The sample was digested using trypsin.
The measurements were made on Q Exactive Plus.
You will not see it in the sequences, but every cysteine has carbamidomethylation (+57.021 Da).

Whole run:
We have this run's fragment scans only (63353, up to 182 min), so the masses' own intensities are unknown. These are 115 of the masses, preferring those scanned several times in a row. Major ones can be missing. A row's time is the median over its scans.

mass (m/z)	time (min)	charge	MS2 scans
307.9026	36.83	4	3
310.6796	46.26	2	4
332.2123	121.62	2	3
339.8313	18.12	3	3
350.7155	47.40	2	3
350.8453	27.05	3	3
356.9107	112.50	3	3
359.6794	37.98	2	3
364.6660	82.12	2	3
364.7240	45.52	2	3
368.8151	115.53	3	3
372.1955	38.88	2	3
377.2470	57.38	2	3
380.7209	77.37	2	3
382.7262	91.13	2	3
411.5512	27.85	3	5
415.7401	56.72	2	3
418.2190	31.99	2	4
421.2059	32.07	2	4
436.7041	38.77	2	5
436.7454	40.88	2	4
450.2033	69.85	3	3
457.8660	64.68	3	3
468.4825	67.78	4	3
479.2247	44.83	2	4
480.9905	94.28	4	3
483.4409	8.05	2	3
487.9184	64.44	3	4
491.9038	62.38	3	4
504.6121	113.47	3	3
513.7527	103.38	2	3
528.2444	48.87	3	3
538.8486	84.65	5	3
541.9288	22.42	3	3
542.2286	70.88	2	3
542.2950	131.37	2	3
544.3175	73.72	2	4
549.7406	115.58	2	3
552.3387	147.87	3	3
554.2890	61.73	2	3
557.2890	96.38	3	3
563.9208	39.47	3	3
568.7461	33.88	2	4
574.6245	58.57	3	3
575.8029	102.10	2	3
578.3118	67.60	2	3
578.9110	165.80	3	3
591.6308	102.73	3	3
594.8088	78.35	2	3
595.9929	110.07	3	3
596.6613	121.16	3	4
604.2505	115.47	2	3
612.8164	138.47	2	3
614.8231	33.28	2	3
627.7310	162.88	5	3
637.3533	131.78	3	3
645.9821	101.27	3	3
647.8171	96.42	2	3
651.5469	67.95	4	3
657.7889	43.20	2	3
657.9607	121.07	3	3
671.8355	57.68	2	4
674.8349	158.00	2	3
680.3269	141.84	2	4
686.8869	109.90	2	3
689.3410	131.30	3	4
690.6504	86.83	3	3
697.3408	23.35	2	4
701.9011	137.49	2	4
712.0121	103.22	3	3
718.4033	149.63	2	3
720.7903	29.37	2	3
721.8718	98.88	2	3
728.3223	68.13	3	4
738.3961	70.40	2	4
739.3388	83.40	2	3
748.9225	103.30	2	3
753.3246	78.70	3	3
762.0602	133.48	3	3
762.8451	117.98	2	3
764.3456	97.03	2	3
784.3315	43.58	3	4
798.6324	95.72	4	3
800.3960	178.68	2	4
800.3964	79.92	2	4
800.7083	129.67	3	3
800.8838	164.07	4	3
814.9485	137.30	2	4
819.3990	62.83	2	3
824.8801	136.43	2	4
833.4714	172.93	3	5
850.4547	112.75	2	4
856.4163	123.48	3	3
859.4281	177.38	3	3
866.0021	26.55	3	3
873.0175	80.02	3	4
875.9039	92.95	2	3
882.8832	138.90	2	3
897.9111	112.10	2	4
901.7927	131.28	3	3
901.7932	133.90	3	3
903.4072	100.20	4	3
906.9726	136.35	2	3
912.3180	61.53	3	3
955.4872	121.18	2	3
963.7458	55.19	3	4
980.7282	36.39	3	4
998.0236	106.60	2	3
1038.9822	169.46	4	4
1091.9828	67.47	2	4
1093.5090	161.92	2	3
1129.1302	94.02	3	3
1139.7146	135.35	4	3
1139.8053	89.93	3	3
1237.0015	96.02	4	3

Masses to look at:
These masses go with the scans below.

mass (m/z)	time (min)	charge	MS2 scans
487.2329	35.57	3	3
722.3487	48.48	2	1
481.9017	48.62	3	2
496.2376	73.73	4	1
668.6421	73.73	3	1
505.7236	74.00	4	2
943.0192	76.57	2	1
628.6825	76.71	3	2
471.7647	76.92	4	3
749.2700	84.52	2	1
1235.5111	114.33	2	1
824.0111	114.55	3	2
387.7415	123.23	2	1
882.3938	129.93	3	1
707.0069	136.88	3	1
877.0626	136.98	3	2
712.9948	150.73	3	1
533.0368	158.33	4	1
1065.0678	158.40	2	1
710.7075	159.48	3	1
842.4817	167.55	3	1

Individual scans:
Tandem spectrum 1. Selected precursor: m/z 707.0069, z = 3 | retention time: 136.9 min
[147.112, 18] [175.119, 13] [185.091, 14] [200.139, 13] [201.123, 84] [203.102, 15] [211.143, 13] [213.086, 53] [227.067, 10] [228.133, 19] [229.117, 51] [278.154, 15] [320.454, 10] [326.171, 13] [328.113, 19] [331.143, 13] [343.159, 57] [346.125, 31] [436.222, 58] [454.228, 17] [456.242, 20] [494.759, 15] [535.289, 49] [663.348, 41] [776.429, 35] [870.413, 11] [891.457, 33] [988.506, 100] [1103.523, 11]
Best hit: DLNLCGLTEDPDLQVSAMK, confident
Assigned peaks:
[147.112, 18] [y1] [175.119, 13] [unknown] [185.091, 14] [internal-DP-CO] [200.139, 13] [internal-LN-CO] [201.123, 84] [a2] [203.102, 15] [unknown] [211.143, 13] [unknown] [213.086, 53] [internal-DP] [227.067, 10] [unknown] [228.133, 19] [internal-LN] [229.117, 51] [b2] [278.154, 15] [y2] [320.454, 10] [unknown] [326.171, 13] [internal-PDL] [328.113, 19] [internal-DPD] [331.143, 13] [internal-LCG] [343.159, 57] [b3] [346.125, 31] [internal-TED] [436.222, 58] [y4] [454.228, 17] [internal-PDLQ] [456.242, 20] [b4] [494.759, 15] [y9 2+] [535.289, 49] [y5] [663.348, 41] [y6] [776.429, 35] [y7] [870.413, 11] [unknown] [891.457, 33] [y8] [988.506, 100] [y9] [1103.523, 11] [unknown]

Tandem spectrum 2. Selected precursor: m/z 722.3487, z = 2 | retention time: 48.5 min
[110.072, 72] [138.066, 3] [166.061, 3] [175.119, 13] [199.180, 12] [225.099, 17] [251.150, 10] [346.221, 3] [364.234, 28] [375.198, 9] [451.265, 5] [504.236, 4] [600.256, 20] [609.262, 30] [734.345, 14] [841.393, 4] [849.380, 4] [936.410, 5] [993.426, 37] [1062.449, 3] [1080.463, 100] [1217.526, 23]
Best hit: ILHSGSDMVEAER, confident
Assigned peaks:
[110.072, 72] [Imm-H] [138.066, 3] [unknown] [166.061, 3] [unknown] [175.119, 13] [y1] [199.180, 12] [a2] [225.099, 17] [internal-HS] [251.150, 10] [internal-LH] [346.221, 3] [b3-H2O] [364.234, 28] [b3] [375.198, 9] [y3] [451.265, 5] [b4] [504.236, 4] [y4] [600.256, 20] [y11-H2O 2+] [609.262, 30] [y11 2+] [734.345, 14] [y6] [841.393, 4] [b8] [849.380, 4] [y7] [936.410, 5] [y8] [993.426, 37] [y9] [1062.449, 3] [y10-H2O] [1080.463, 100] [y10] [1217.526, 23] [y11]

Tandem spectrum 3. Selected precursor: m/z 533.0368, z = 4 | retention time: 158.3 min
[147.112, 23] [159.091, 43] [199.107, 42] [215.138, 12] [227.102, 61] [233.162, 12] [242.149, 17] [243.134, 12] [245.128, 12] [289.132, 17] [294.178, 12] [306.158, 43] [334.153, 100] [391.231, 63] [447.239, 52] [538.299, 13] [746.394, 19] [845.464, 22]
Best hit: WFLLEQPEIQVAHFPFK, confident
Assigned peaks:
[147.112, 23] [y1] [159.091, 43] [Imm-W] [199.107, 42] [internal-PE-CO] [215.138, 12] [internal-LE-CO] [227.102, 61] [internal-PE] [233.162, 12] [unknown] [242.149, 17] [internal-IQ] [243.134, 12] [internal-LE] [245.128, 12] [internal-FP] [289.132, 17] [unknown] [294.178, 12] [y2] [306.158, 43] [a2] [334.153, 100] [b2] [391.231, 63] [y3] [447.239, 52] [b3] [538.299, 13] [y4] [746.394, 19] [y6] [845.464, 22] [y7]

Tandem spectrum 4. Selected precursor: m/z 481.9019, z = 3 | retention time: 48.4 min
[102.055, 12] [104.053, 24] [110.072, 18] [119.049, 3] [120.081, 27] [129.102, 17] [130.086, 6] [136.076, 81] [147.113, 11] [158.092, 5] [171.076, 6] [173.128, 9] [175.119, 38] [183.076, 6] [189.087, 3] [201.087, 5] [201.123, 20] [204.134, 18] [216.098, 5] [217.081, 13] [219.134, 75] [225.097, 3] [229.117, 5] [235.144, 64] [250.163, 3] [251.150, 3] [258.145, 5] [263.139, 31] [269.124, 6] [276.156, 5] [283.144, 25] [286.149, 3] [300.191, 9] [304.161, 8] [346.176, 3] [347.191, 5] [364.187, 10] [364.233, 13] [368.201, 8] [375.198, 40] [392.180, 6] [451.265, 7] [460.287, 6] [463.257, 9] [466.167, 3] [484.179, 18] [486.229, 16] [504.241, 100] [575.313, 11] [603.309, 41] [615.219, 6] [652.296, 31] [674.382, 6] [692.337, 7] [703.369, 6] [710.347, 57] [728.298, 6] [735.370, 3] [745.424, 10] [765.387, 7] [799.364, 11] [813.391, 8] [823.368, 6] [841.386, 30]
The same neutral mass as scan 2, at another charge and at about the same time. Recurring here: scan 2's b3, b4, b8, y1, y3 and y4.
Best hit: ILHSGSDMVEAER, confident
Assigned peaks:
[102.055, 12] [Imm-E] [104.053, 24] [Imm-M] [110.072, 18] [Imm-H] [119.049, 3] [unknown] [120.081, 27] [unknown] [129.102, 17] [unknown] [130.086, 6] [unknown] [136.076, 81] [unknown] [147.113, 11] [unknown] [158.092, 5] [y1-NH3] [171.076, 6] [unknown] [173.128, 9] [unknown] [175.119, 38] [y1] [183.076, 6] [unknown] [189.087, 3] [unknown] [201.087, 5] [unknown] [201.123, 20] [unknown] [204.134, 18] [unknown] [216.098, 5] [unknown] [217.081, 13] [unknown] [219.134, 75] [unknown] [225.097, 3] [unknown] [229.117, 5] [unknown] [235.144, 64] [unknown] [250.163, 3] [unknown] [251.150, 3] [unknown] [258.145, 5] [unknown] [263.139, 31] [unknown] [269.124, 6] [unknown] [276.156, 5] [unknown] [283.144, 25] [unknown] [286.149, 3] [y2-H2O] [300.191, 9] [unknown] [304.161, 8] [y2] [346.176, 3] [unknown] [347.191, 5] [unknown] [364.187, 10] [unknown] [364.233, 13] [b3] [368.201, 8] [unknown] [375.198, 40] [y3] [392.180, 6] [unknown] [451.265, 7] [b4] [460.287, 6] [unknown] [463.257, 9] [unknown] [466.167, 3] [unknown] [484.179, 18] [unknown] [486.229, 16] [y4-H2O] [504.241, 100] [y4] [575.313, 11] [unknown] [603.309, 41] [y5] [615.219, 6] [unknown] [652.296, 31] [unknown] [674.382, 6] [unknown] [692.337, 7] [b7-H2O] [703.369, 6] [unknown] [710.347, 57] [b7] [728.298, 6] [unknown] [735.370, 3] [unknown] [745.424, 10] [unknown] [765.387, 7] [unknown] [799.364, 11] [unknown] [813.391, 8] [a8] [823.368, 6] [b8-H2O] [841.386, 30] [b8]

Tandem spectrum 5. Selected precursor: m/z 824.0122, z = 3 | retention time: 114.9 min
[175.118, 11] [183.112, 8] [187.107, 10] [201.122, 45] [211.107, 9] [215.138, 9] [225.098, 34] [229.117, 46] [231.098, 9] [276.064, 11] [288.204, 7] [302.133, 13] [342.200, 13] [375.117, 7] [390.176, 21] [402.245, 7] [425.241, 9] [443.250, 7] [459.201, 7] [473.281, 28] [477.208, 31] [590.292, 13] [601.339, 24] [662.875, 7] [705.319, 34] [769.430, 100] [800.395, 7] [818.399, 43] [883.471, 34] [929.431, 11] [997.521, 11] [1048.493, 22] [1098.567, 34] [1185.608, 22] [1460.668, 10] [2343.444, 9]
Best hit: EVITSDDGSDCGDATELDISHSF, fairly confident
Assigned peaks:
[175.118, 11] [unknown] [183.112, 8] [unknown] [187.107, 10] [unknown] [201.122, 45] [a2] [211.107, 9] [b2-H2O] [215.138, 9] [internal-IT] [225.098, 34] [internal-SH] [229.117, 46] [b2] [231.098, 9] [internal-TE] [276.064, 11] [internal-DC] [288.204, 7] [unknown] [302.133, 13] [internal-ATE] [342.200, 13] [b3] [375.117, 7] [unknown] [390.176, 21] [y3] [402.245, 7] [unknown] [425.241, 9] [b4-H2O] [443.250, 7] [b4] [459.201, 7] [y4-H2O] [473.281, 28] [unknown] [477.208, 31] [y4] [590.292, 13] [y5] [601.339, 24] [unknown] [662.875, 7] [unknown] [705.319, 34] [y6] [769.430, 100] [unknown] [800.395, 7] [y7-H2O] [818.399, 43] [y7] [883.471, 34] [unknown] [929.431, 11] [y8-H2O] [997.521, 11] [unknown] [1048.493, 22] [y9] [1098.567, 34] [unknown] [1185.608, 22] [unknown] [1460.668, 10] [unknown] [2343.444, 9] [unknown]

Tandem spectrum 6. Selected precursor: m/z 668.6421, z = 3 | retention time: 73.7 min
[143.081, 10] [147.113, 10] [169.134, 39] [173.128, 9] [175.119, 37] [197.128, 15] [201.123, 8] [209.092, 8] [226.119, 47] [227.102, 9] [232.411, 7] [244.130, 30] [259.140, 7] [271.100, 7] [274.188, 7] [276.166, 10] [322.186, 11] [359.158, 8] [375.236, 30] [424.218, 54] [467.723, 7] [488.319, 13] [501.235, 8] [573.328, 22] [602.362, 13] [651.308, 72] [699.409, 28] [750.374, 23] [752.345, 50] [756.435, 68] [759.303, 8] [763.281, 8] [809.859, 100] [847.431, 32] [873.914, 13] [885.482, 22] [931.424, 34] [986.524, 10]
Best hit: unknown

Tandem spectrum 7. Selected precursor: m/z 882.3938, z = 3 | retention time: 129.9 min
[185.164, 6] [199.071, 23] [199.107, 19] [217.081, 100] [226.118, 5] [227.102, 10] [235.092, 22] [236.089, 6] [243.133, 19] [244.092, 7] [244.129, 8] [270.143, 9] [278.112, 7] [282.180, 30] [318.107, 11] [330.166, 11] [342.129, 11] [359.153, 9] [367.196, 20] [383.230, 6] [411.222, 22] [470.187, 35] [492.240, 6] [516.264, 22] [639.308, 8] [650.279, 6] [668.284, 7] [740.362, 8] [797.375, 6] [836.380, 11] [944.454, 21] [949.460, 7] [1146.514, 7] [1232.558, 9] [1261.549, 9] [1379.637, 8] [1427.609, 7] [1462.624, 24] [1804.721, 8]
Best hit: FTDKFTGFW[+15.9949]DSNPEDQPTPAIES, tentative
Assigned peaks:
[185.164, 6] [unknown] [199.071, 23] [unknown] [199.107, 19] [internal-PT] [217.081, 100] [y2-H2O] [226.118, 5] [internal-QP] [227.102, 10] [internal-PE] [235.092, 22] [y2] [236.089, 6] [unknown] [243.133, 19] [internal-IE] [244.092, 7] [internal-DQ] [244.129, 8] [internal-DK] [270.143, 9] [internal-TPA] [278.112, 7] [unknown] [282.180, 30] [internal-PAI] [318.107, 11] [internal-W[+15.9949]D] [330.166, 11] [y3-H2O] [342.129, 11] [internal-PED] [359.153, 9] [unknown] [367.196, 20] [internal-PTPA] [383.230, 6] [internal-TPAI] [411.222, 22] [internal-PAIE] [470.187, 35] [internal-PEDQ] [492.240, 6] [b4] [516.264, 22] [y5] [639.308, 8] [b5] [650.279, 6] [unknown] [668.284, 7] [internal-PEDQPT] [740.362, 8] [b6] [797.375, 6] [b7] [836.380, 11] [unknown] [944.454, 21] [b8] [949.460, 7] [unknown] [1146.514, 7] [b9] [1232.558, 9] [unknown] [1261.549, 9] [b10] [1379.637, 8] [unknown] [1427.609, 7] [unknown] [1462.624, 24] [b12] [1804.721, 8] [unknown]

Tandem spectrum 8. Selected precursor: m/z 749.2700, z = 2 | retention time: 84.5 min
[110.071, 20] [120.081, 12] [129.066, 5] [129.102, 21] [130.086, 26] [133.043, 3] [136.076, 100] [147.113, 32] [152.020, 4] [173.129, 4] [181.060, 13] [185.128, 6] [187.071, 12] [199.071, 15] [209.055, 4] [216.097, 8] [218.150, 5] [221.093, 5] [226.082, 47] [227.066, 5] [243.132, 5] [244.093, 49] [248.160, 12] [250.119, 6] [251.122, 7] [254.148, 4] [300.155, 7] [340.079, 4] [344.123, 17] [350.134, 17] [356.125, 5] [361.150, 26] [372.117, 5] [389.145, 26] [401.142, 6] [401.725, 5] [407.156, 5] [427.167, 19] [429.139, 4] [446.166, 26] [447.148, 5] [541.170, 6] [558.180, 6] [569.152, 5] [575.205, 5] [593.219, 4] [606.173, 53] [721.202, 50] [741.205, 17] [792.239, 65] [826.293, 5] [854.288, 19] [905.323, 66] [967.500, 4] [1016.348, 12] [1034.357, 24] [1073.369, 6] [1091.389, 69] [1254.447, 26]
Best hit: ENYGELADCCTK, carrying a calcium ion in place of two protons (+37.947 Da) at an undetermined site, fairly confident
Assigned peaks:
[110.071, 20] [unknown] [120.081, 12] [unknown] [129.066, 5] [unknown] [129.102, 21] [y1-H2O] [130.086, 26] [y1-NH3] [133.043, 3] [Imm-C(cam)] [136.076, 100] [Imm-Y] [147.113, 32] [y1] [152.020, 4] [unknown] [173.129, 4] [unknown] [181.060, 13] [unknown] [185.128, 6] [internal-LA] [187.071, 12] [internal-GE] [199.071, 15] [unknown] [209.055, 4] [unknown] [216.097, 8] [a2] [218.150, 5] [unknown] [221.093, 5] [internal-YG] [226.082, 47] [b2-H2O] [227.066, 5] [b2-NH3] [243.132, 5] [internal-EL] [244.093, 49] [b2] [248.160, 12] [y2] [250.119, 6] [unknown] [251.122, 7] [unknown] [254.148, 4] [unknown] [300.155, 7] [internal-GEL] [340.079, 4] [unknown] [344.123, 17] [unknown] [350.134, 17] [internal-YGE] [356.125, 5] [unknown] [361.150, 26] [unknown] [372.117, 5] [unknown] [389.145, 26] [b3-H2O] [401.142, 6] [unknown] [401.725, 5] [unknown] [407.156, 5] [b3] [427.167, 19] [unknown] [429.139, 4] [unknown] [446.166, 26] [b4-H2O] [447.148, 5] [b4-NH3] [541.170, 6] [unknown] [558.180, 6] [unknown] [569.152, 5] [unknown] [575.205, 5] [b5-H2O] [593.219, 4] [b5] [606.173, 53] [unknown] [721.202, 50] [y5] [741.205, 17] [unknown] [792.239, 65] [y6] [826.293, 5] [unknown] [854.288, 19] [unknown] [905.323, 66] [y7] [967.500, 4] [unknown] [1016.348, 12] [y8-H2O] [1034.357, 24] [y8] [1073.369, 6] [y9-H2O] [1091.389, 69] [y9] [1254.447, 26] [y10]

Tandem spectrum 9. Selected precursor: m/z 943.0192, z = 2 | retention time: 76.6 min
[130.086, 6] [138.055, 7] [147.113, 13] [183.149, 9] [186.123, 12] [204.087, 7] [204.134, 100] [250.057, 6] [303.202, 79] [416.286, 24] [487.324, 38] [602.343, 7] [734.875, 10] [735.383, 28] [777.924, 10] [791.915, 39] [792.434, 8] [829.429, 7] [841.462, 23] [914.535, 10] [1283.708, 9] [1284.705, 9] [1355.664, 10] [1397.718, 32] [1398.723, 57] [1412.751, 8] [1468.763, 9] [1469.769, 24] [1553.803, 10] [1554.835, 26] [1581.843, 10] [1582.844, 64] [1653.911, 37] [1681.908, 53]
Best hit: KVLMEGVRPSNADALVGK picked at isotope +1, tentative or KVLMEGVRPSN[+0.9840]ADALVGK, doubtful
Assigned peaks for the first candidate:
[130.086, 6] [y1-NH3] [138.055, 7] [unknown] [147.113, 13] [y1] [183.149, 9] [unknown] [186.123, 12] [y2-H2O] [204.087, 7] [unknown] [204.134, 100] [y2] [250.057, 6] [unknown] [303.202, 79] [y3] [416.286, 24] [y4] [487.324, 38] [y5] [602.343, 7] [y6] [734.875, 10] [b14 2+] [735.383, 28] [b14 2+ isotope] [777.924, 10] [unknown] [791.915, 39] [unknown] [792.434, 8] [unknown] [829.429, 7] [unknown] [841.462, 23] [unknown] [914.535, 10] [unknown] [1283.708, 9] [y13] [1284.705, 9] [y13 isotope] [1355.664, 10] [unknown] [1397.718, 32] [b13] [1398.723, 57] [b13 isotope] [1412.751, 8] [y14] [1468.763, 9] [b14] [1469.769, 24] [b14 isotope] [1553.803, 10] [unknown] [1554.835, 26] [unknown] [1581.843, 10] [b15] [1582.844, 64] [b15 isotope] [1653.911, 37] [unknown] [1681.908, 53] [unknown]

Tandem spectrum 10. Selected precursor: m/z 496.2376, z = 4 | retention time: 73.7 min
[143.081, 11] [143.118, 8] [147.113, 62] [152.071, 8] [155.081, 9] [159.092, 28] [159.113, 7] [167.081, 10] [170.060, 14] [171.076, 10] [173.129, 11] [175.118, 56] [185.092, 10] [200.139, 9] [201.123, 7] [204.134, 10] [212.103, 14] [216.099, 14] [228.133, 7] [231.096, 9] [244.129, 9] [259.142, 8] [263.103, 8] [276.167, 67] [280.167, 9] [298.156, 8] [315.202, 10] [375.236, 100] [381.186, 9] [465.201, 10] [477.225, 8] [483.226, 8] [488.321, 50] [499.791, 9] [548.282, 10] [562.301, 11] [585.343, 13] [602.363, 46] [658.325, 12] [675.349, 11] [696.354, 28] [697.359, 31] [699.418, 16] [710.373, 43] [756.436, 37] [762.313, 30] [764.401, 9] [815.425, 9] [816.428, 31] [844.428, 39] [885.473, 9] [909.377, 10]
Best hit: AADKDTCFSTEGPNLVTR, confident
Assigned peaks:
[143.081, 11] [b2] [143.118, 8] [unknown] [147.113, 62] [unknown] [152.071, 8] [unknown] [155.081, 9] [internal-GP] [159.092, 28] [unknown] [159.113, 7] [unknown] [167.081, 10] [unknown] [170.060, 14] [unknown] [171.076, 10] [unknown] [173.129, 11] [internal-VT-CO] [175.118, 56] [y1] [185.092, 10] [b4-NH3 2+] [200.139, 9] [internal-NL-CO] [201.123, 7] [internal-VT] [204.134, 10] [unknown] [212.103, 14] [internal-PN] [216.099, 14] [unknown] [228.133, 7] [internal-NL] [231.096, 9] [internal-TE] [244.129, 9] [internal-DK] [259.142, 8] [y2-NH3] [263.103, 8] [unknown] [276.167, 67] [y2] [280.167, 9] [unknown] [298.156, 8] [unknown] [315.202, 10] [unknown] [375.236, 100] [y3] [381.186, 9] [unknown] [465.201, 10] [internal-FSTE] [477.225, 8] [unknown] [483.226, 8] [b5-H2O] [488.321, 50] [y4] [499.791, 9] [unknown] [548.282, 10] [unknown] [562.301, 11] [unknown] [585.343, 13] [y5-NH3] [602.363, 46] [y5] [658.325, 12] [unknown] [675.349, 11] [unknown] [696.354, 28] [unknown] [697.359, 31] [unknown] [699.418, 16] [y6] [710.373, 43] [unknown] [756.436, 37] [y7] [762.313, 30] [b7] [764.401, 9] [unknown] [815.425, 9] [unknown] [816.428, 31] [unknown] [844.428, 39] [unknown] [885.473, 9] [y8] [909.377, 10] [b8]

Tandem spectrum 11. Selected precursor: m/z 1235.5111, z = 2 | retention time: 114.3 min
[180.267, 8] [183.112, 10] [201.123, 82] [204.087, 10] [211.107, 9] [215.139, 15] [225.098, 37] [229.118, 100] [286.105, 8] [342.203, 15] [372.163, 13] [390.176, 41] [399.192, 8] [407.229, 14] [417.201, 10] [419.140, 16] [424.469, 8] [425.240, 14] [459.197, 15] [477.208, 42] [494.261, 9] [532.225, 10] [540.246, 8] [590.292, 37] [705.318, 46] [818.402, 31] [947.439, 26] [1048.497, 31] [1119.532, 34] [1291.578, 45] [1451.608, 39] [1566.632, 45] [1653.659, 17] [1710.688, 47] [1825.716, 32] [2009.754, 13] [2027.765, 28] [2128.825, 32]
Same neutral mass as scan 5, in a different charge state. The peaks in common include that scan's b2, b3, y3, y4, y5, y6, y7 and y9.
Best hit: EVITSDDGSDCGDATELDISHSF, confident
Assigned peaks:
[180.267, 8] [unknown] [183.112, 10] [unknown] [201.123, 82] [a2] [204.087, 10] [unknown] [211.107, 9] [b2-H2O] [215.139, 15] [internal-IT] [225.098, 37] [internal-SH] [229.118, 100] [b2] [286.105, 8] [unknown] [342.203, 15] [b3] [372.163, 13] [y3-H2O] [390.176, 41] [y3] [399.192, 8] [unknown] [407.229, 14] [unknown] [417.201, 10] [unknown] [419.140, 16] [internal-TSDD] [424.469, 8] [unknown] [425.240, 14] [b4-H2O] [459.197, 15] [y4-H2O] [477.208, 42] [y4] [494.261, 9] [unknown] [532.225, 10] [unknown] [540.246, 8] [unknown] [590.292, 37] [y5] [705.318, 46] [y6] [818.402, 31] [y7] [947.439, 26] [y8] [1048.497, 31] [y9] [1119.532, 34] [y10] [1291.578, 45] [y12] [1451.608, 39] [y13] [1566.632, 45] [y14] [1653.659, 17] [y15] [1710.688, 47] [y16] [1825.716, 32] [y17] [2009.754, 13] [y19-H2O] [2027.765, 28] [y19] [2128.825, 32] [y20]

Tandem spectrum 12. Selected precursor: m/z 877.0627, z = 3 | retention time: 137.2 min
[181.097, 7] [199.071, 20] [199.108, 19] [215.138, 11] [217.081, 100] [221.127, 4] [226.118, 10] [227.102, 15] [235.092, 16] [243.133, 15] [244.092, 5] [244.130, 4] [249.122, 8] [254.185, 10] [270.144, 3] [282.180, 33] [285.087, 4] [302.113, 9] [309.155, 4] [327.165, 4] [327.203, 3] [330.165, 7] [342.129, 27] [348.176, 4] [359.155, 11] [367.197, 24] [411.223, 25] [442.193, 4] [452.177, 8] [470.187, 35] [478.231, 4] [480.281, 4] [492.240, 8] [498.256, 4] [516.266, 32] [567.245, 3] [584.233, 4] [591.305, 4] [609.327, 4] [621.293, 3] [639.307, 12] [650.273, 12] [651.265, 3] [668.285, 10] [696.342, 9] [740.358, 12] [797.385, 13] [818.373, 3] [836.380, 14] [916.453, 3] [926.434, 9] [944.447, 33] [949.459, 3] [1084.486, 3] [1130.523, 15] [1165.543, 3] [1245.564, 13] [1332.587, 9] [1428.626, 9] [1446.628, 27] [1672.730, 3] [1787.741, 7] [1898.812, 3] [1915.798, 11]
Best hit: FTDKFTGFWDSNPEDQPTPAIES, confident
Assigned peaks:
[181.097, 7] [internal-PT-H2O] [199.071, 20] [unknown] [199.108, 19] [internal-PT] [215.138, 11] [internal-IE-CO] [217.081, 100] [y2-H2O] [221.127, 4] [a2] [226.118, 10] [internal-QP] [227.102, 15] [internal-PE] [235.092, 16] [y2] [243.133, 15] [internal-IE] [244.092, 5] [internal-DQ] [244.130, 4] [internal-DK] [249.122, 8] [b2] [254.185, 10] [unknown] [270.144, 3] [internal-TPA] [282.180, 33] [internal-PAI] [285.087, 4] [unknown] [302.113, 9] [internal-WD] [309.155, 4] [internal-QPT-H2O] [327.165, 4] [internal-QPT] [327.203, 3] [unknown] [330.165, 7] [y3-H2O] [342.129, 27] [internal-PED] [348.176, 4] [y3] [359.155, 11] [unknown] [367.197, 24] [internal-PTPA] [411.223, 25] [internal-PAIE] [442.193, 4] [internal-DQPT] [452.177, 8] [unknown] [470.187, 35] [internal-PEDQ] [478.231, 4] [unknown] [480.281, 4] [internal-PTPAI] [492.240, 8] [b4] [498.256, 4] [y5-H2O] [516.266, 32] [y5] [567.245, 3] [unknown] [584.233, 4] [unknown] [591.305, 4] [unknown] [609.327, 4] [unknown] [621.293, 3] [b5-H2O] [639.307, 12] [b5] [650.273, 12] [unknown] [651.265, 3] [unknown] [668.285, 10] [internal-PEDQPT] [696.342, 9] [unknown] [740.358, 12] [b6] [797.385, 13] [b7] [818.373, 3] [unknown] [836.380, 14] [unknown] [916.453, 3] [a8] [926.434, 9] [b8-H2O] [944.447, 33] [b8] [949.459, 3] [unknown] [1084.486, 3] [unknown] [1130.523, 15] [b9] [1165.543, 3] [y11-H2O] [1245.564, 13] [b10] [1332.587, 9] [b11] [1428.626, 9] [b12-H2O] [1446.628, 27] [b12] [1672.730, 3] [b14] [1787.741, 7] [b15] [1898.812, 3] [b16-NH3] [1915.798, 11] [b16]

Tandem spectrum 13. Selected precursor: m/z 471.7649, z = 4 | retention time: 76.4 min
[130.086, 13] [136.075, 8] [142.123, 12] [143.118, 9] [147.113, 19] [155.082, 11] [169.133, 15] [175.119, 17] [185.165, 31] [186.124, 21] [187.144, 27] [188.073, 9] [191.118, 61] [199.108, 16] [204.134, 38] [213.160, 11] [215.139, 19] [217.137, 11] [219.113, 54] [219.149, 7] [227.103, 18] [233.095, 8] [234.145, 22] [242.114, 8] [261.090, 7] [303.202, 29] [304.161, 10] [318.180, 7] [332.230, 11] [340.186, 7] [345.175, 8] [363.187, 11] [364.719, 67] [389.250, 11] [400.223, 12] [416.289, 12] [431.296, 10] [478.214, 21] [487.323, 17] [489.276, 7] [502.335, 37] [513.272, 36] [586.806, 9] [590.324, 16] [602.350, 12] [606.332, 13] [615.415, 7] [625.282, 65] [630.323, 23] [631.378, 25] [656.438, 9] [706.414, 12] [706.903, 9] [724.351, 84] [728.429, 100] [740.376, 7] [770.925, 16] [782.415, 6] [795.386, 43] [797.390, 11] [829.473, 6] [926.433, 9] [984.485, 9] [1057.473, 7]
Best hit: KVLMEGVRPSNADALVGK, fairly confident
Assigned peaks:
[130.086, 13] [y1-NH3] [136.075, 8] [unknown] [142.123, 12] [unknown] [143.118, 9] [unknown] [147.113, 19] [y1] [155.082, 11] [unknown] [169.133, 15] [unknown] [175.119, 17] [unknown] [185.165, 31] [unknown] [186.124, 21] [y2-H2O] [187.144, 27] [unknown] [188.073, 9] [unknown] [191.118, 61] [unknown] [199.108, 16] [unknown] [204.134, 38] [y2] [213.160, 11] [unknown] [215.139, 19] [unknown] [217.137, 11] [unknown] [219.113, 54] [unknown] [219.149, 7] [unknown] [227.103, 18] [unknown] [233.095, 8] [unknown] [234.145, 22] [unknown] [242.114, 8] [unknown] [261.090, 7] [unknown] [303.202, 29] [y3] [304.161, 10] [unknown] [318.180, 7] [unknown] [332.230, 11] [unknown] [340.186, 7] [unknown] [345.175, 8] [unknown] [363.187, 11] [unknown] [364.719, 67] [unknown] [389.250, 11] [unknown] [400.223, 12] [unknown] [416.289, 12] [y4] [431.296, 10] [unknown] [478.214, 21] [unknown] [487.323, 17] [y5] [489.276, 7] [unknown] [502.335, 37] [unknown] [513.272, 36] [unknown] [586.806, 9] [unknown] [590.324, 16] [unknown] [602.350, 12] [y6] [606.332, 13] [b11 2+] [615.415, 7] [unknown] [625.282, 65] [unknown] [630.323, 23] [unknown] [631.378, 25] [unknown] [656.438, 9] [unknown] [706.414, 12] [unknown] [706.903, 9] [unknown] [724.351, 84] [unknown] [728.429, 100] [unknown] [740.376, 7] [unknown] [770.925, 16] [unknown] [782.415, 6] [b15-H2O 2+] [795.386, 43] [unknown] [797.390, 11] [unknown] [829.473, 6] [unknown] [926.433, 9] [unknown] [984.485, 9] [unknown] [1057.473, 7] [unknown]

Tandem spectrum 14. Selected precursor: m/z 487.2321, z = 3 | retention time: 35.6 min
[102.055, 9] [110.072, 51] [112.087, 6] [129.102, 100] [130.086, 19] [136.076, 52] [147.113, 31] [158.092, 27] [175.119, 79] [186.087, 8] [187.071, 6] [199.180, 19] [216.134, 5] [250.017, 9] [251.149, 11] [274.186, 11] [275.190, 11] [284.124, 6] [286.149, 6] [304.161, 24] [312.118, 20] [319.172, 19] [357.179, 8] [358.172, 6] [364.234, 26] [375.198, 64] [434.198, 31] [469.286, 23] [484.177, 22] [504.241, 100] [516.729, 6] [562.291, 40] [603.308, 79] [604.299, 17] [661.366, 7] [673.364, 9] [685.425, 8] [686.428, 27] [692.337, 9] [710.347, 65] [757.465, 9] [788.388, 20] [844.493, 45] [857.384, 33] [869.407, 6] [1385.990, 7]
Against scan 4, the neutral mass is about 15.99 Da heavier. Recurring here: that scan's b3, b7, y1, y2, y3, y4 and y5. Moved by the same mass: that scan's b8 to 857.384.
Best hit: ILHSGSDM[+15.9949]VEAER, confident
Assigned peaks:
[102.055, 9] [Imm-E] [110.072, 51] [Imm-H] [112.087, 6] [Imm-R-NH3] [129.102, 100] [unknown] [130.086, 19] [unknown] [136.076, 52] [unknown] [147.113, 31] [unknown] [158.092, 27] [y1-NH3] [175.119, 79] [y1] [186.087, 8] [unknown] [187.071, 6] [unknown] [199.180, 19] [a2] [216.134, 5] [unknown] [250.017, 9] [unknown] [251.149, 11] [internal-LH] [274.186, 11] [unknown] [275.190, 11] [unknown] [284.124, 6] [unknown] [286.149, 6] [y2-H2O] [304.161, 24] [y2] [312.118, 20] [unknown] [319.172, 19] [unknown] [357.179, 8] [unknown] [358.172, 6] [y3-NH3] [364.234, 26] [b3] [375.198, 64] [y3] [434.198, 31] [unknown] [469.286, 23] [unknown] [484.177, 22] [unknown] [504.241, 100] [y4] [516.729, 6] [unknown] [562.291, 40] [unknown] [603.308, 79] [y5] [604.299, 17] [unknown] [661.366, 7] [unknown] [673.364, 9] [unknown] [685.425, 8] [unknown] [686.428, 27] [unknown] [692.337, 9] [b7-H2O] [710.347, 65] [b7] [757.465, 9] [unknown] [788.388, 20] [unknown] [844.493, 45] [unknown] [857.384, 33] [b8] [869.407, 6] [unknown] [1385.990, 7] [unknown]

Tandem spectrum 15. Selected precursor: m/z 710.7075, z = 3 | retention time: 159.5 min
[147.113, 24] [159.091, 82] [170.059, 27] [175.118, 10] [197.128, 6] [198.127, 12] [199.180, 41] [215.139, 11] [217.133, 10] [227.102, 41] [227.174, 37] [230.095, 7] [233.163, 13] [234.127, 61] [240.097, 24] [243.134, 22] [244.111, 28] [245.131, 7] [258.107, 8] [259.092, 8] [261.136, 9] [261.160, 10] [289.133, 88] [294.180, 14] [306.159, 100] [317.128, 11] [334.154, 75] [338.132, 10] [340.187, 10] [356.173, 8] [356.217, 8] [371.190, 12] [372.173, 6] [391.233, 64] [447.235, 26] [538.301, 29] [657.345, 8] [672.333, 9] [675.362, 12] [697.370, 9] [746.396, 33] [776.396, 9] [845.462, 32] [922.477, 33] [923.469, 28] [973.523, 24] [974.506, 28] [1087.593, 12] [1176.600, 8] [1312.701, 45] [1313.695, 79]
Against scan 3, this peptide measures about 0.98 Da heavier. Shared peaks include scan 3's b2, b3, y1, y2, y3, y4, y6 and y7.
Best hit: WFLLEQPEIQ[+0.9840]VAHFPFK, fairly confident
Assigned peaks:
[147.113, 24] [y1] [159.091, 82] [Imm-W] [170.059, 27] [unknown] [175.118, 10] [unknown] [197.128, 6] [unknown] [198.127, 12] [unknown] [199.180, 41] [internal-LL-CO] [215.139, 11] [internal-LE-CO] [217.133, 10] [unknown] [227.102, 41] [internal-PE] [227.174, 37] [internal-LL] [230.095, 7] [unknown] [233.163, 13] [internal-FL-CO] [234.127, 61] [unknown] [240.097, 24] [internal-EQ-H2O] [243.134, 22] [internal-LE] [244.111, 28] [unknown] [245.131, 7] [unknown] [258.107, 8] [internal-EQ] [259.092, 8] [unknown] [261.136, 9] [unknown] [261.160, 10] [internal-FL] [289.133, 88] [unknown] [294.180, 14] [y2] [306.159, 100] [a2] [317.128, 11] [unknown] [334.154, 75] [b2] [338.132, 10] [unknown] [340.187, 10] [internal-PEI] [356.173, 8] [internal-AHF] [356.217, 8] [internal-LLE] [371.190, 12] [internal-LEQ] [372.173, 6] [internal-EIQ[+0.9840]] [391.233, 64] [y3] [447.235, 26] [b3] [538.301, 29] [y4] [657.345, 8] [y11 2+] [672.333, 9] [unknown] [675.362, 12] [y5] [697.370, 9] [unknown] [746.396, 33] [y6] [776.396, 9] [unknown] [845.462, 32] [y7] [922.477, 33] [unknown] [923.469, 28] [unknown] [973.523, 24] [unknown] [974.506, 28] [y8] [1087.593, 12] [y9] [1176.600, 8] [unknown] [1312.701, 45] [unknown] [1313.695, 79] [y11]

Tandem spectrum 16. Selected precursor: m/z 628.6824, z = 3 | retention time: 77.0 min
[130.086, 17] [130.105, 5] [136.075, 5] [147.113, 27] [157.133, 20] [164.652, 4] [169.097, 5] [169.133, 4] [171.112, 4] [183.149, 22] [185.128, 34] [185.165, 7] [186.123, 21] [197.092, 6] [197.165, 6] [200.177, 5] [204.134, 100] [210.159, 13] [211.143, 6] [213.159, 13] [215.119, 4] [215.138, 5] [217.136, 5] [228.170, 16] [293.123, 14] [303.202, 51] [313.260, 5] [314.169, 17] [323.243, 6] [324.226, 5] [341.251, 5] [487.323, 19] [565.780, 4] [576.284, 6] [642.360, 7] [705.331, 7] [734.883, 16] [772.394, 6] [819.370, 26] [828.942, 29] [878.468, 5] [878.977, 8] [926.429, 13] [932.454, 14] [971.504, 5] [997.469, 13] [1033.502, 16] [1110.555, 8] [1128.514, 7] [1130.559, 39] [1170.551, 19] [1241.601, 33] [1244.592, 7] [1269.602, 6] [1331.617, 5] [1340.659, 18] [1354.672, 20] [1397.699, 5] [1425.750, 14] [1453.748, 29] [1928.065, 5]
Same neutral mass as scan 13, at another charge. Recurring here: that scan's y1, y2, y3 and y5.
Best hit: KVLMEGVRPSNADALVGK, confident
Assigned peaks:
[130.086, 17] [y1-NH3] [130.105, 5] [unknown] [136.075, 5] [unknown] [147.113, 27] [y1] [157.133, 20] [internal-AL-CO] [164.652, 4] [unknown] [169.097, 5] [unknown] [169.133, 4] [unknown] [171.112, 4] [unknown] [183.149, 22] [unknown] [185.128, 34] [internal-AL] [185.165, 7] [internal-VL-CO] [186.123, 21] [y2-H2O] [197.092, 6] [unknown] [197.165, 6] [unknown] [200.177, 5] [a2] [204.134, 100] [y2] [210.159, 13] [b2-H2O] [211.143, 6] [b2-NH3] [213.159, 13] [internal-VL] [215.119, 4] [unknown] [215.138, 5] [unknown] [217.136, 5] [unknown] [228.170, 16] [b2] [293.123, 14] [unknown] [303.202, 51] [y3] [313.260, 5] [a3] [314.169, 17] [unknown] [323.243, 6] [b3-H2O] [324.226, 5] [b3-NH3] [341.251, 5] [b3] [487.323, 19] [y5] [565.780, 4] [unknown] [576.284, 6] [unknown] [642.360, 7] [y13 2+] [705.331, 7] [unknown] [734.883, 16] [b14 2+] [772.394, 6] [y15 2+] [819.370, 26] [unknown] [828.942, 29] [y16 2+] [878.468, 5] [y17 2+] [878.977, 8] [y17 2+ isotope] [926.429, 13] [unknown] [932.454, 14] [unknown] [971.504, 5] [y10] [997.469, 13] [unknown] [1033.502, 16] [unknown] [1110.555, 8] [unknown] [1128.514, 7] [unknown] [1130.559, 39] [unknown] [1170.551, 19] [unknown] [1241.601, 33] [unknown] [1244.592, 7] [unknown] [1269.602, 6] [unknown] [1331.617, 5] [unknown] [1340.659, 18] [unknown] [1354.672, 20] [unknown] [1397.699, 5] [b13] [1425.750, 14] [unknown] [1453.748, 29] [unknown] [1928.065, 5] [unknown]

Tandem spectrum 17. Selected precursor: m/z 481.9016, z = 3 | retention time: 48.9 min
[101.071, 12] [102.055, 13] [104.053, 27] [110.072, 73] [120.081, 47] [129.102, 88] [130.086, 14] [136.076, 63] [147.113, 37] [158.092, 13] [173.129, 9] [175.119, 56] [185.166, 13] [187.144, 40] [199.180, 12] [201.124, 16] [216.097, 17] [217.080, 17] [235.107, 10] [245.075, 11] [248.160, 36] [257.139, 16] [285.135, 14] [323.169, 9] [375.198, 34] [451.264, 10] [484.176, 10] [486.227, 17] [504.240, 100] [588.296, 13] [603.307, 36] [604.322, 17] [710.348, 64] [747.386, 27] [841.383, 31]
The same neutral mass as scan 2, in a different charge state and at about the same time. Recurring here: that scan's b4, b8, y1, y3 and y4.
Best hit: ILHSGSDMVEAER, confident
Assigned peaks:
[101.071, 12] [unknown] [102.055, 13] [Imm-E] [104.053, 27] [Imm-M] [110.072, 73] [Imm-H] [120.081, 47] [unknown] [129.102, 88] [unknown] [130.086, 14] [unknown] [136.076, 63] [unknown] [147.113, 37] [unknown] [158.092, 13] [y1-NH3] [173.129, 9] [unknown] [175.119, 56] [y1] [185.166, 13] [unknown] [187.144, 40] [unknown] [199.180, 12] [a2] [201.124, 16] [unknown] [216.097, 17] [unknown] [217.080, 17] [unknown] [235.107, 10] [unknown] [245.075, 11] [unknown] [248.160, 36] [unknown] [257.139, 16] [unknown] [285.135, 14] [unknown] [323.169, 9] [unknown] [375.198, 34] [y3] [451.264, 10] [b4] [484.176, 10] [unknown] [486.227, 17] [y4-H2O] [504.240, 100] [y4] [588.296, 13] [unknown] [603.307, 36] [y5] [604.322, 17] [unknown] [710.348, 64] [b7] [747.386, 27] [unknown] [841.383, 31] [b8]

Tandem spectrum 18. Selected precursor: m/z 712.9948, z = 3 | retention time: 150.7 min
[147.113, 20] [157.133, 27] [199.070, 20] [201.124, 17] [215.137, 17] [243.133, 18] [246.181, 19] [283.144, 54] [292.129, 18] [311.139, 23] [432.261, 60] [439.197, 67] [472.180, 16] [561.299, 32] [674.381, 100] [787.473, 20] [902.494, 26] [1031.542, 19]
Best hit: FYQYSQECEDILEWVK, fairly confident
Assigned peaks:
[147.113, 20] [y1] [157.133, 27] [unknown] [199.070, 20] [unknown] [201.124, 17] [unknown] [215.137, 17] [internal-LE-CO] [243.133, 18] [internal-LE] [246.181, 19] [y2] [283.144, 54] [a2] [292.129, 18] [internal-YQ] [311.139, 23] [b2] [432.261, 60] [y3] [439.197, 67] [b3] [472.180, 16] [unknown] [561.299, 32] [y4] [674.381, 100] [y5] [787.473, 20] [y6] [902.494, 26] [y7] [1031.542, 19] [y8]

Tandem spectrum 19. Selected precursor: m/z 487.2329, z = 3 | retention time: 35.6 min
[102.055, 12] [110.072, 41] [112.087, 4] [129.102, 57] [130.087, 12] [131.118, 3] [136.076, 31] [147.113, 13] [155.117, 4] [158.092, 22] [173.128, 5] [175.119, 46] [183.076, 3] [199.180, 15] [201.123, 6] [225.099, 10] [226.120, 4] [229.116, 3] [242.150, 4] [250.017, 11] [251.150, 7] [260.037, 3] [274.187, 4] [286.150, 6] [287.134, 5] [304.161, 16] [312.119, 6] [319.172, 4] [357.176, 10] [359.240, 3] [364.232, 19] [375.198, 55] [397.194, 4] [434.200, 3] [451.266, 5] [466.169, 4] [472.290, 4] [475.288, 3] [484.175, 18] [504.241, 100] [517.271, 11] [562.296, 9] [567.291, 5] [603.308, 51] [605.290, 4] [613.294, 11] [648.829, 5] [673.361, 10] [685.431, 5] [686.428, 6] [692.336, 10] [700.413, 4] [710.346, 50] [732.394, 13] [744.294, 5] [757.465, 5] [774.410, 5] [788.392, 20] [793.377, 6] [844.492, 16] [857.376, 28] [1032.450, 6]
Same precursor as scan 14 and at about the same time. The peaks in common include that scan's b3, b7, b8, y1, y2, y3, y4 and y5.
Best hit: ILHSGSDM[+15.9949]VEAER, confident
Assigned peaks:
[102.055, 12] [Imm-E] [110.072, 41] [Imm-H] [112.087, 4] [Imm-R-NH3] [129.102, 57] [unknown] [130.087, 12] [unknown] [131.118, 3] [unknown] [136.076, 31] [unknown] [147.113, 13] [unknown] [155.117, 4] [unknown] [158.092, 22] [y1-NH3] [173.128, 5] [unknown] [175.119, 46] [y1] [183.076, 3] [unknown] [199.180, 15] [a2] [201.123, 6] [internal-VE-CO] [225.099, 10] [internal-HS] [226.120, 4] [unknown] [229.116, 3] [internal-VE] [242.150, 4] [unknown] [250.017, 11] [unknown] [251.150, 7] [internal-LH] [260.037, 3] [unknown] [274.187, 4] [unknown] [286.150, 6] [y2-H2O] [287.134, 5] [y2-NH3] [304.161, 16] [y2] [312.119, 6] [unknown] [319.172, 4] [unknown] [357.176, 10] [unknown] [359.240, 3] [unknown] [364.232, 19] [b3] [375.198, 55] [y3] [397.194, 4] [unknown] [434.200, 3] [unknown] [451.266, 5] [b4] [466.169, 4] [unknown] [472.290, 4] [unknown] [475.288, 3] [unknown] [484.175, 18] [unknown] [504.241, 100] [y4] [517.271, 11] [unknown] [562.296, 9] [unknown] [567.291, 5] [unknown] [603.308, 51] [y5] [605.290, 4] [unknown] [613.294, 11] [unknown] [648.829, 5] [unknown] [673.361, 10] [unknown] [685.431, 5] [unknown] [686.428, 6] [unknown] [692.336, 10] [b7-H2O] [700.413, 4] [unknown] [710.346, 50] [b7] [732.394, 13] [unknown] [744.294, 5] [unknown] [757.465, 5] [unknown] [774.410, 5] [unknown] [788.392, 20] [unknown] [793.377, 6] [unknown] [844.492, 16] [unknown] [857.376, 28] [b8] [1032.450, 6] [unknown]

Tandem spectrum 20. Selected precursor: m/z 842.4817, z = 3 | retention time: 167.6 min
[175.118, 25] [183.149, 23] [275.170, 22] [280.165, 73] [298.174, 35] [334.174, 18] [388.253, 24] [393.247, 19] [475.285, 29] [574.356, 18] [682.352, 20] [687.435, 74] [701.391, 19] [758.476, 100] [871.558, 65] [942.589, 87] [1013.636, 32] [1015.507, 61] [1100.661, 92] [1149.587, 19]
Best hit: NPDKNIVFSPLSISAALALVSLGAK, confident
Assigned peaks:
[175.118, 25] [unknown] [183.149, 23] [unknown] [275.170, 22] [y3] [280.165, 73] [internal-SPL-H2O] [298.174, 35] [internal-SPL] [334.174, 18] [internal-VFS] [388.253, 24] [y4] [393.247, 19] [unknown] [475.285, 29] [y5] [574.356, 18] [y6] [682.352, 20] [b6] [687.435, 74] [y7] [701.391, 19] [unknown] [758.476, 100] [y8] [871.558, 65] [y9] [942.589, 87] [y10] [1013.636, 32] [y11] [1015.507, 61] [b9] [1100.661, 92] [y12] [1149.587, 19] [unknown]

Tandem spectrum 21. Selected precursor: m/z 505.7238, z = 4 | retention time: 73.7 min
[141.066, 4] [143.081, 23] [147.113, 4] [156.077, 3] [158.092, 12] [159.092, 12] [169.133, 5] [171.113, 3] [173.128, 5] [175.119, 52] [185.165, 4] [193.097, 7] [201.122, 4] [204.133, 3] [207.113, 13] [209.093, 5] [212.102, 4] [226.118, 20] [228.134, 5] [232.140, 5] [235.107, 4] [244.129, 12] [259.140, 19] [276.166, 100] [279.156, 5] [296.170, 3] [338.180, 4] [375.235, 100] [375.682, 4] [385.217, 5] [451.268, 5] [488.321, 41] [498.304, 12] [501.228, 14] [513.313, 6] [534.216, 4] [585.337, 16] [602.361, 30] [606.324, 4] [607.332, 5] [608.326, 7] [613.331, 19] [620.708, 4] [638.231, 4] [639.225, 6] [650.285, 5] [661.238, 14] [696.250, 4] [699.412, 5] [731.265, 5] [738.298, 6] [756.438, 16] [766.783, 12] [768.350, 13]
Relative to scan 10, the neutral mass is about 37.94 Da heavier. Recurring here: scan 10's b2, y1, y2, y3, y4, y5, y6 and y7.
Best hit: AADKDTCFSTEGPNLVTR with a calcium ion in place of two protons (+37.947 Da); the site is not settled, fairly confident
Assigned peaks:
[141.066, 4] [unknown] [143.081, 23] [b2] [147.113, 4] [unknown] [156.077, 3] [unknown] [158.092, 12] [y1-NH3] [159.092, 12] [unknown] [169.133, 5] [unknown] [171.113, 3] [unknown] [173.128, 5] [internal-VT-CO] [175.119, 52] [y1] [185.165, 4] [unknown] [193.097, 7] [unknown] [201.122, 4] [internal-VT] [204.133, 3] [unknown] [207.113, 13] [internal-FS-CO] [209.093, 5] [unknown] [212.102, 4] [internal-PN] [226.118, 20] [unknown] [228.134, 5] [internal-NL] [232.140, 5] [unknown] [235.107, 4] [internal-FS] [244.129, 12] [internal-DK] [259.140, 19] [y2-NH3] [276.166, 100] [y2] [279.156, 5] [unknown] [296.170, 3] [unknown] [338.180, 4] [unknown] [375.235, 100] [y3] [375.682, 4] [unknown] [385.217, 5] [unknown] [451.268, 5] [unknown] [488.321, 41] [y4] [498.304, 12] [unknown] [501.228, 14] [b5] [513.313, 6] [unknown] [534.216, 4] [unknown] [585.337, 16] [y5-NH3] [602.361, 30] [y5] [606.324, 4] [unknown] [607.332, 5] [unknown] [608.326, 7] [unknown] [613.331, 19] [unknown] [620.708, 4] [unknown] [638.231, 4] [unknown] [639.225, 6] [unknown] [650.285, 5] [y17 3+] [661.238, 14] [b12 2+] [696.250, 4] [unknown] [699.412, 5] [y6] [731.265, 5] [unknown] [738.298, 6] [unknown] [756.438, 16] [y7] [766.783, 12] [b14 2+] [768.350, 13] [unknown]

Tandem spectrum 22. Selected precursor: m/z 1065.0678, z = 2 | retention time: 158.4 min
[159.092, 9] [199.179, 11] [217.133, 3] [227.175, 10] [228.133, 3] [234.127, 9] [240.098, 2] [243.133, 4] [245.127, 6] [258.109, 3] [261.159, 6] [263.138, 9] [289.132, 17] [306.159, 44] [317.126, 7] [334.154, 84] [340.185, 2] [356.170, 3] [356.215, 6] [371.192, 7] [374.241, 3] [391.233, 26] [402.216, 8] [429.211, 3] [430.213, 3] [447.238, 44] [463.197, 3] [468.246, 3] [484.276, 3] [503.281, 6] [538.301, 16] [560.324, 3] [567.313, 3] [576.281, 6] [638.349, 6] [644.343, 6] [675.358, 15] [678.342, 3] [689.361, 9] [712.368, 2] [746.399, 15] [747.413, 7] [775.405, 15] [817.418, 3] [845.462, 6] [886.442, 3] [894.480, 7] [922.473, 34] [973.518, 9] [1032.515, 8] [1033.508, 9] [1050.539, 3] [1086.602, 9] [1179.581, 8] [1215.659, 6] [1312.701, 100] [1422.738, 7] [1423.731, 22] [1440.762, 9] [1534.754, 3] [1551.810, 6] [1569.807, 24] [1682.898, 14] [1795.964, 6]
Same neutral mass as scan 3, in a different charge state and at about the same time. Recurring here: scan 3's b2, b3, y3, y4, y6 and y7.
Best hit: WFLLEQPEIQVAHFPFK, confident
Assigned peaks:
[159.092, 9] [Imm-W] [199.179, 11] [internal-LL-CO] [217.133, 3] [internal-FP-CO] [227.175, 10] [internal-LL] [228.133, 3] [internal-QV] [234.127, 9] [unknown] [240.098, 2] [internal-EQ-H2O] [243.133, 4] [internal-LE] [245.127, 6] [internal-FP] [258.109, 3] [internal-EQ] [261.159, 6] [internal-FL] [263.138, 9] [unknown] [289.132, 17] [unknown] [306.159, 44] [a2] [317.126, 7] [unknown] [334.154, 84] [b2] [340.185, 2] [internal-PEI] [356.170, 3] [internal-AHF] [356.215, 6] [internal-LLE] [371.192, 7] [internal-LEQ] [374.241, 3] [internal-FLL] [391.233, 26] [y3] [402.216, 8] [unknown] [429.211, 3] [unknown] [430.213, 3] [unknown] [447.238, 44] [b3] [463.197, 3] [unknown] [468.246, 3] [internal-LEQP] [484.276, 3] [internal-LLEQ] [503.281, 6] [unknown] [538.301, 16] [y4] [560.324, 3] [b4] [567.313, 3] [internal-PEIQV] [576.281, 6] [unknown] [638.349, 6] [internal-PEIQVA] [644.343, 6] [unknown] [675.358, 15] [y5] [678.342, 3] [unknown] [689.361, 9] [b5] [712.368, 2] [y12-NH3 2+] [746.399, 15] [y6] [747.413, 7] [unknown] [775.405, 15] [unknown] [817.418, 3] [b6] [845.462, 6] [y7] [886.442, 3] [unknown] [894.480, 7] [unknown] [922.473, 34] [unknown] [973.518, 9] [y8] [1032.515, 8] [unknown] [1033.508, 9] [unknown] [1050.539, 3] [unknown] [1086.602, 9] [y9] [1179.581, 8] [unknown] [1215.659, 6] [y10] [1312.701, 100] [y11] [1422.738, 7] [y12-H2O] [1423.731, 22] [y12-NH3] [1440.762, 9] [y12] [1534.754, 3] [unknown] [1551.810, 6] [y13-H2O] [1569.807, 24] [y13] [1682.898, 14] [y14] [1795.964, 6] [y15]

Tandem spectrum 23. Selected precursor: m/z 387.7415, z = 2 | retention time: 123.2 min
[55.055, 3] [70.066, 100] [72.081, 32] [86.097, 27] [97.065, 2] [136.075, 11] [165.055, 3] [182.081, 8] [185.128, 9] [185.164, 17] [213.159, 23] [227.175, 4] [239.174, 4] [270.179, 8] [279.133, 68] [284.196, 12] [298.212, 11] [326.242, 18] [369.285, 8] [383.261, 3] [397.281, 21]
Best hit: LLGVLM[+15.9949]L, fairly confident
Assigned peaks:
[55.055, 3] [unknown] [70.066, 100] [unknown] [72.081, 32] [Imm-V] [86.097, 27] [Imm-L/I] [97.065, 2] [unknown] [136.075, 11] [unknown] [165.055, 3] [unknown] [182.081, 8] [unknown] [185.128, 9] [unknown] [185.164, 17] [unknown] [213.159, 23] [unknown] [227.175, 4] [b2] [239.174, 4] [unknown] [270.179, 8] [internal-LGV] [279.133, 68] [y2] [284.196, 12] [b3] [298.212, 11] [unknown] [326.242, 18] [unknown] [369.285, 8] [unknown] [383.261, 3] [b4] [397.281, 21] [unknown]

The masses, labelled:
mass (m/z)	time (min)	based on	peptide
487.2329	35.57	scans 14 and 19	ILHSGSDM[+15.9949]VEAER
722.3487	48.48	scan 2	ILHSGSDMVEAER
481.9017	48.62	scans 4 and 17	ILHSGSDMVEAER
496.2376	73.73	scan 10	AADKDTCFSTEGPNLVTR
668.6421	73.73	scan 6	unknown
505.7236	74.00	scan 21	AADKDTCFSTEGPNLVTR, carrying a calcium ion in place of two protons (+37.947 Da) at an undetermined site
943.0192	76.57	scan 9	KVLMEGVRPSNADALVGK picked at isotope +1 (uncertain)
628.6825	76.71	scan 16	KVLMEGVRPSNADALVGK
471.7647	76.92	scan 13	KVLMEGVRPSNADALVGK
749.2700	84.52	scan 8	ENYGELADCCTK, carrying a calcium ion in place of two protons (+37.947 Da) at an undetermined site
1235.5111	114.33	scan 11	EVITSDDGSDCGDATELDISHSF
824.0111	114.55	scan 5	EVITSDDGSDCGDATELDISHSF
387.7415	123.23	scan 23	LLGVLM[+15.9949]L
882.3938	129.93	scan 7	FTDKFTGFW[+15.9949]DSNPEDQPTPAIES (only a guess)
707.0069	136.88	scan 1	DLNLCGLTEDPDLQVSAMK
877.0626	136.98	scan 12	FTDKFTGFWDSNPEDQPTPAIES
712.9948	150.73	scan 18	FYQYSQECEDILEWVK
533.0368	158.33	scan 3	WFLLEQPEIQVAHFPFK
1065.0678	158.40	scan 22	WFLLEQPEIQVAHFPFK
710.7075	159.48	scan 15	WFLLEQPEIQ[+0.9840]VAHFPFK
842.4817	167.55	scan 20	NPDKNIVFSPLSISAALALVSLGAK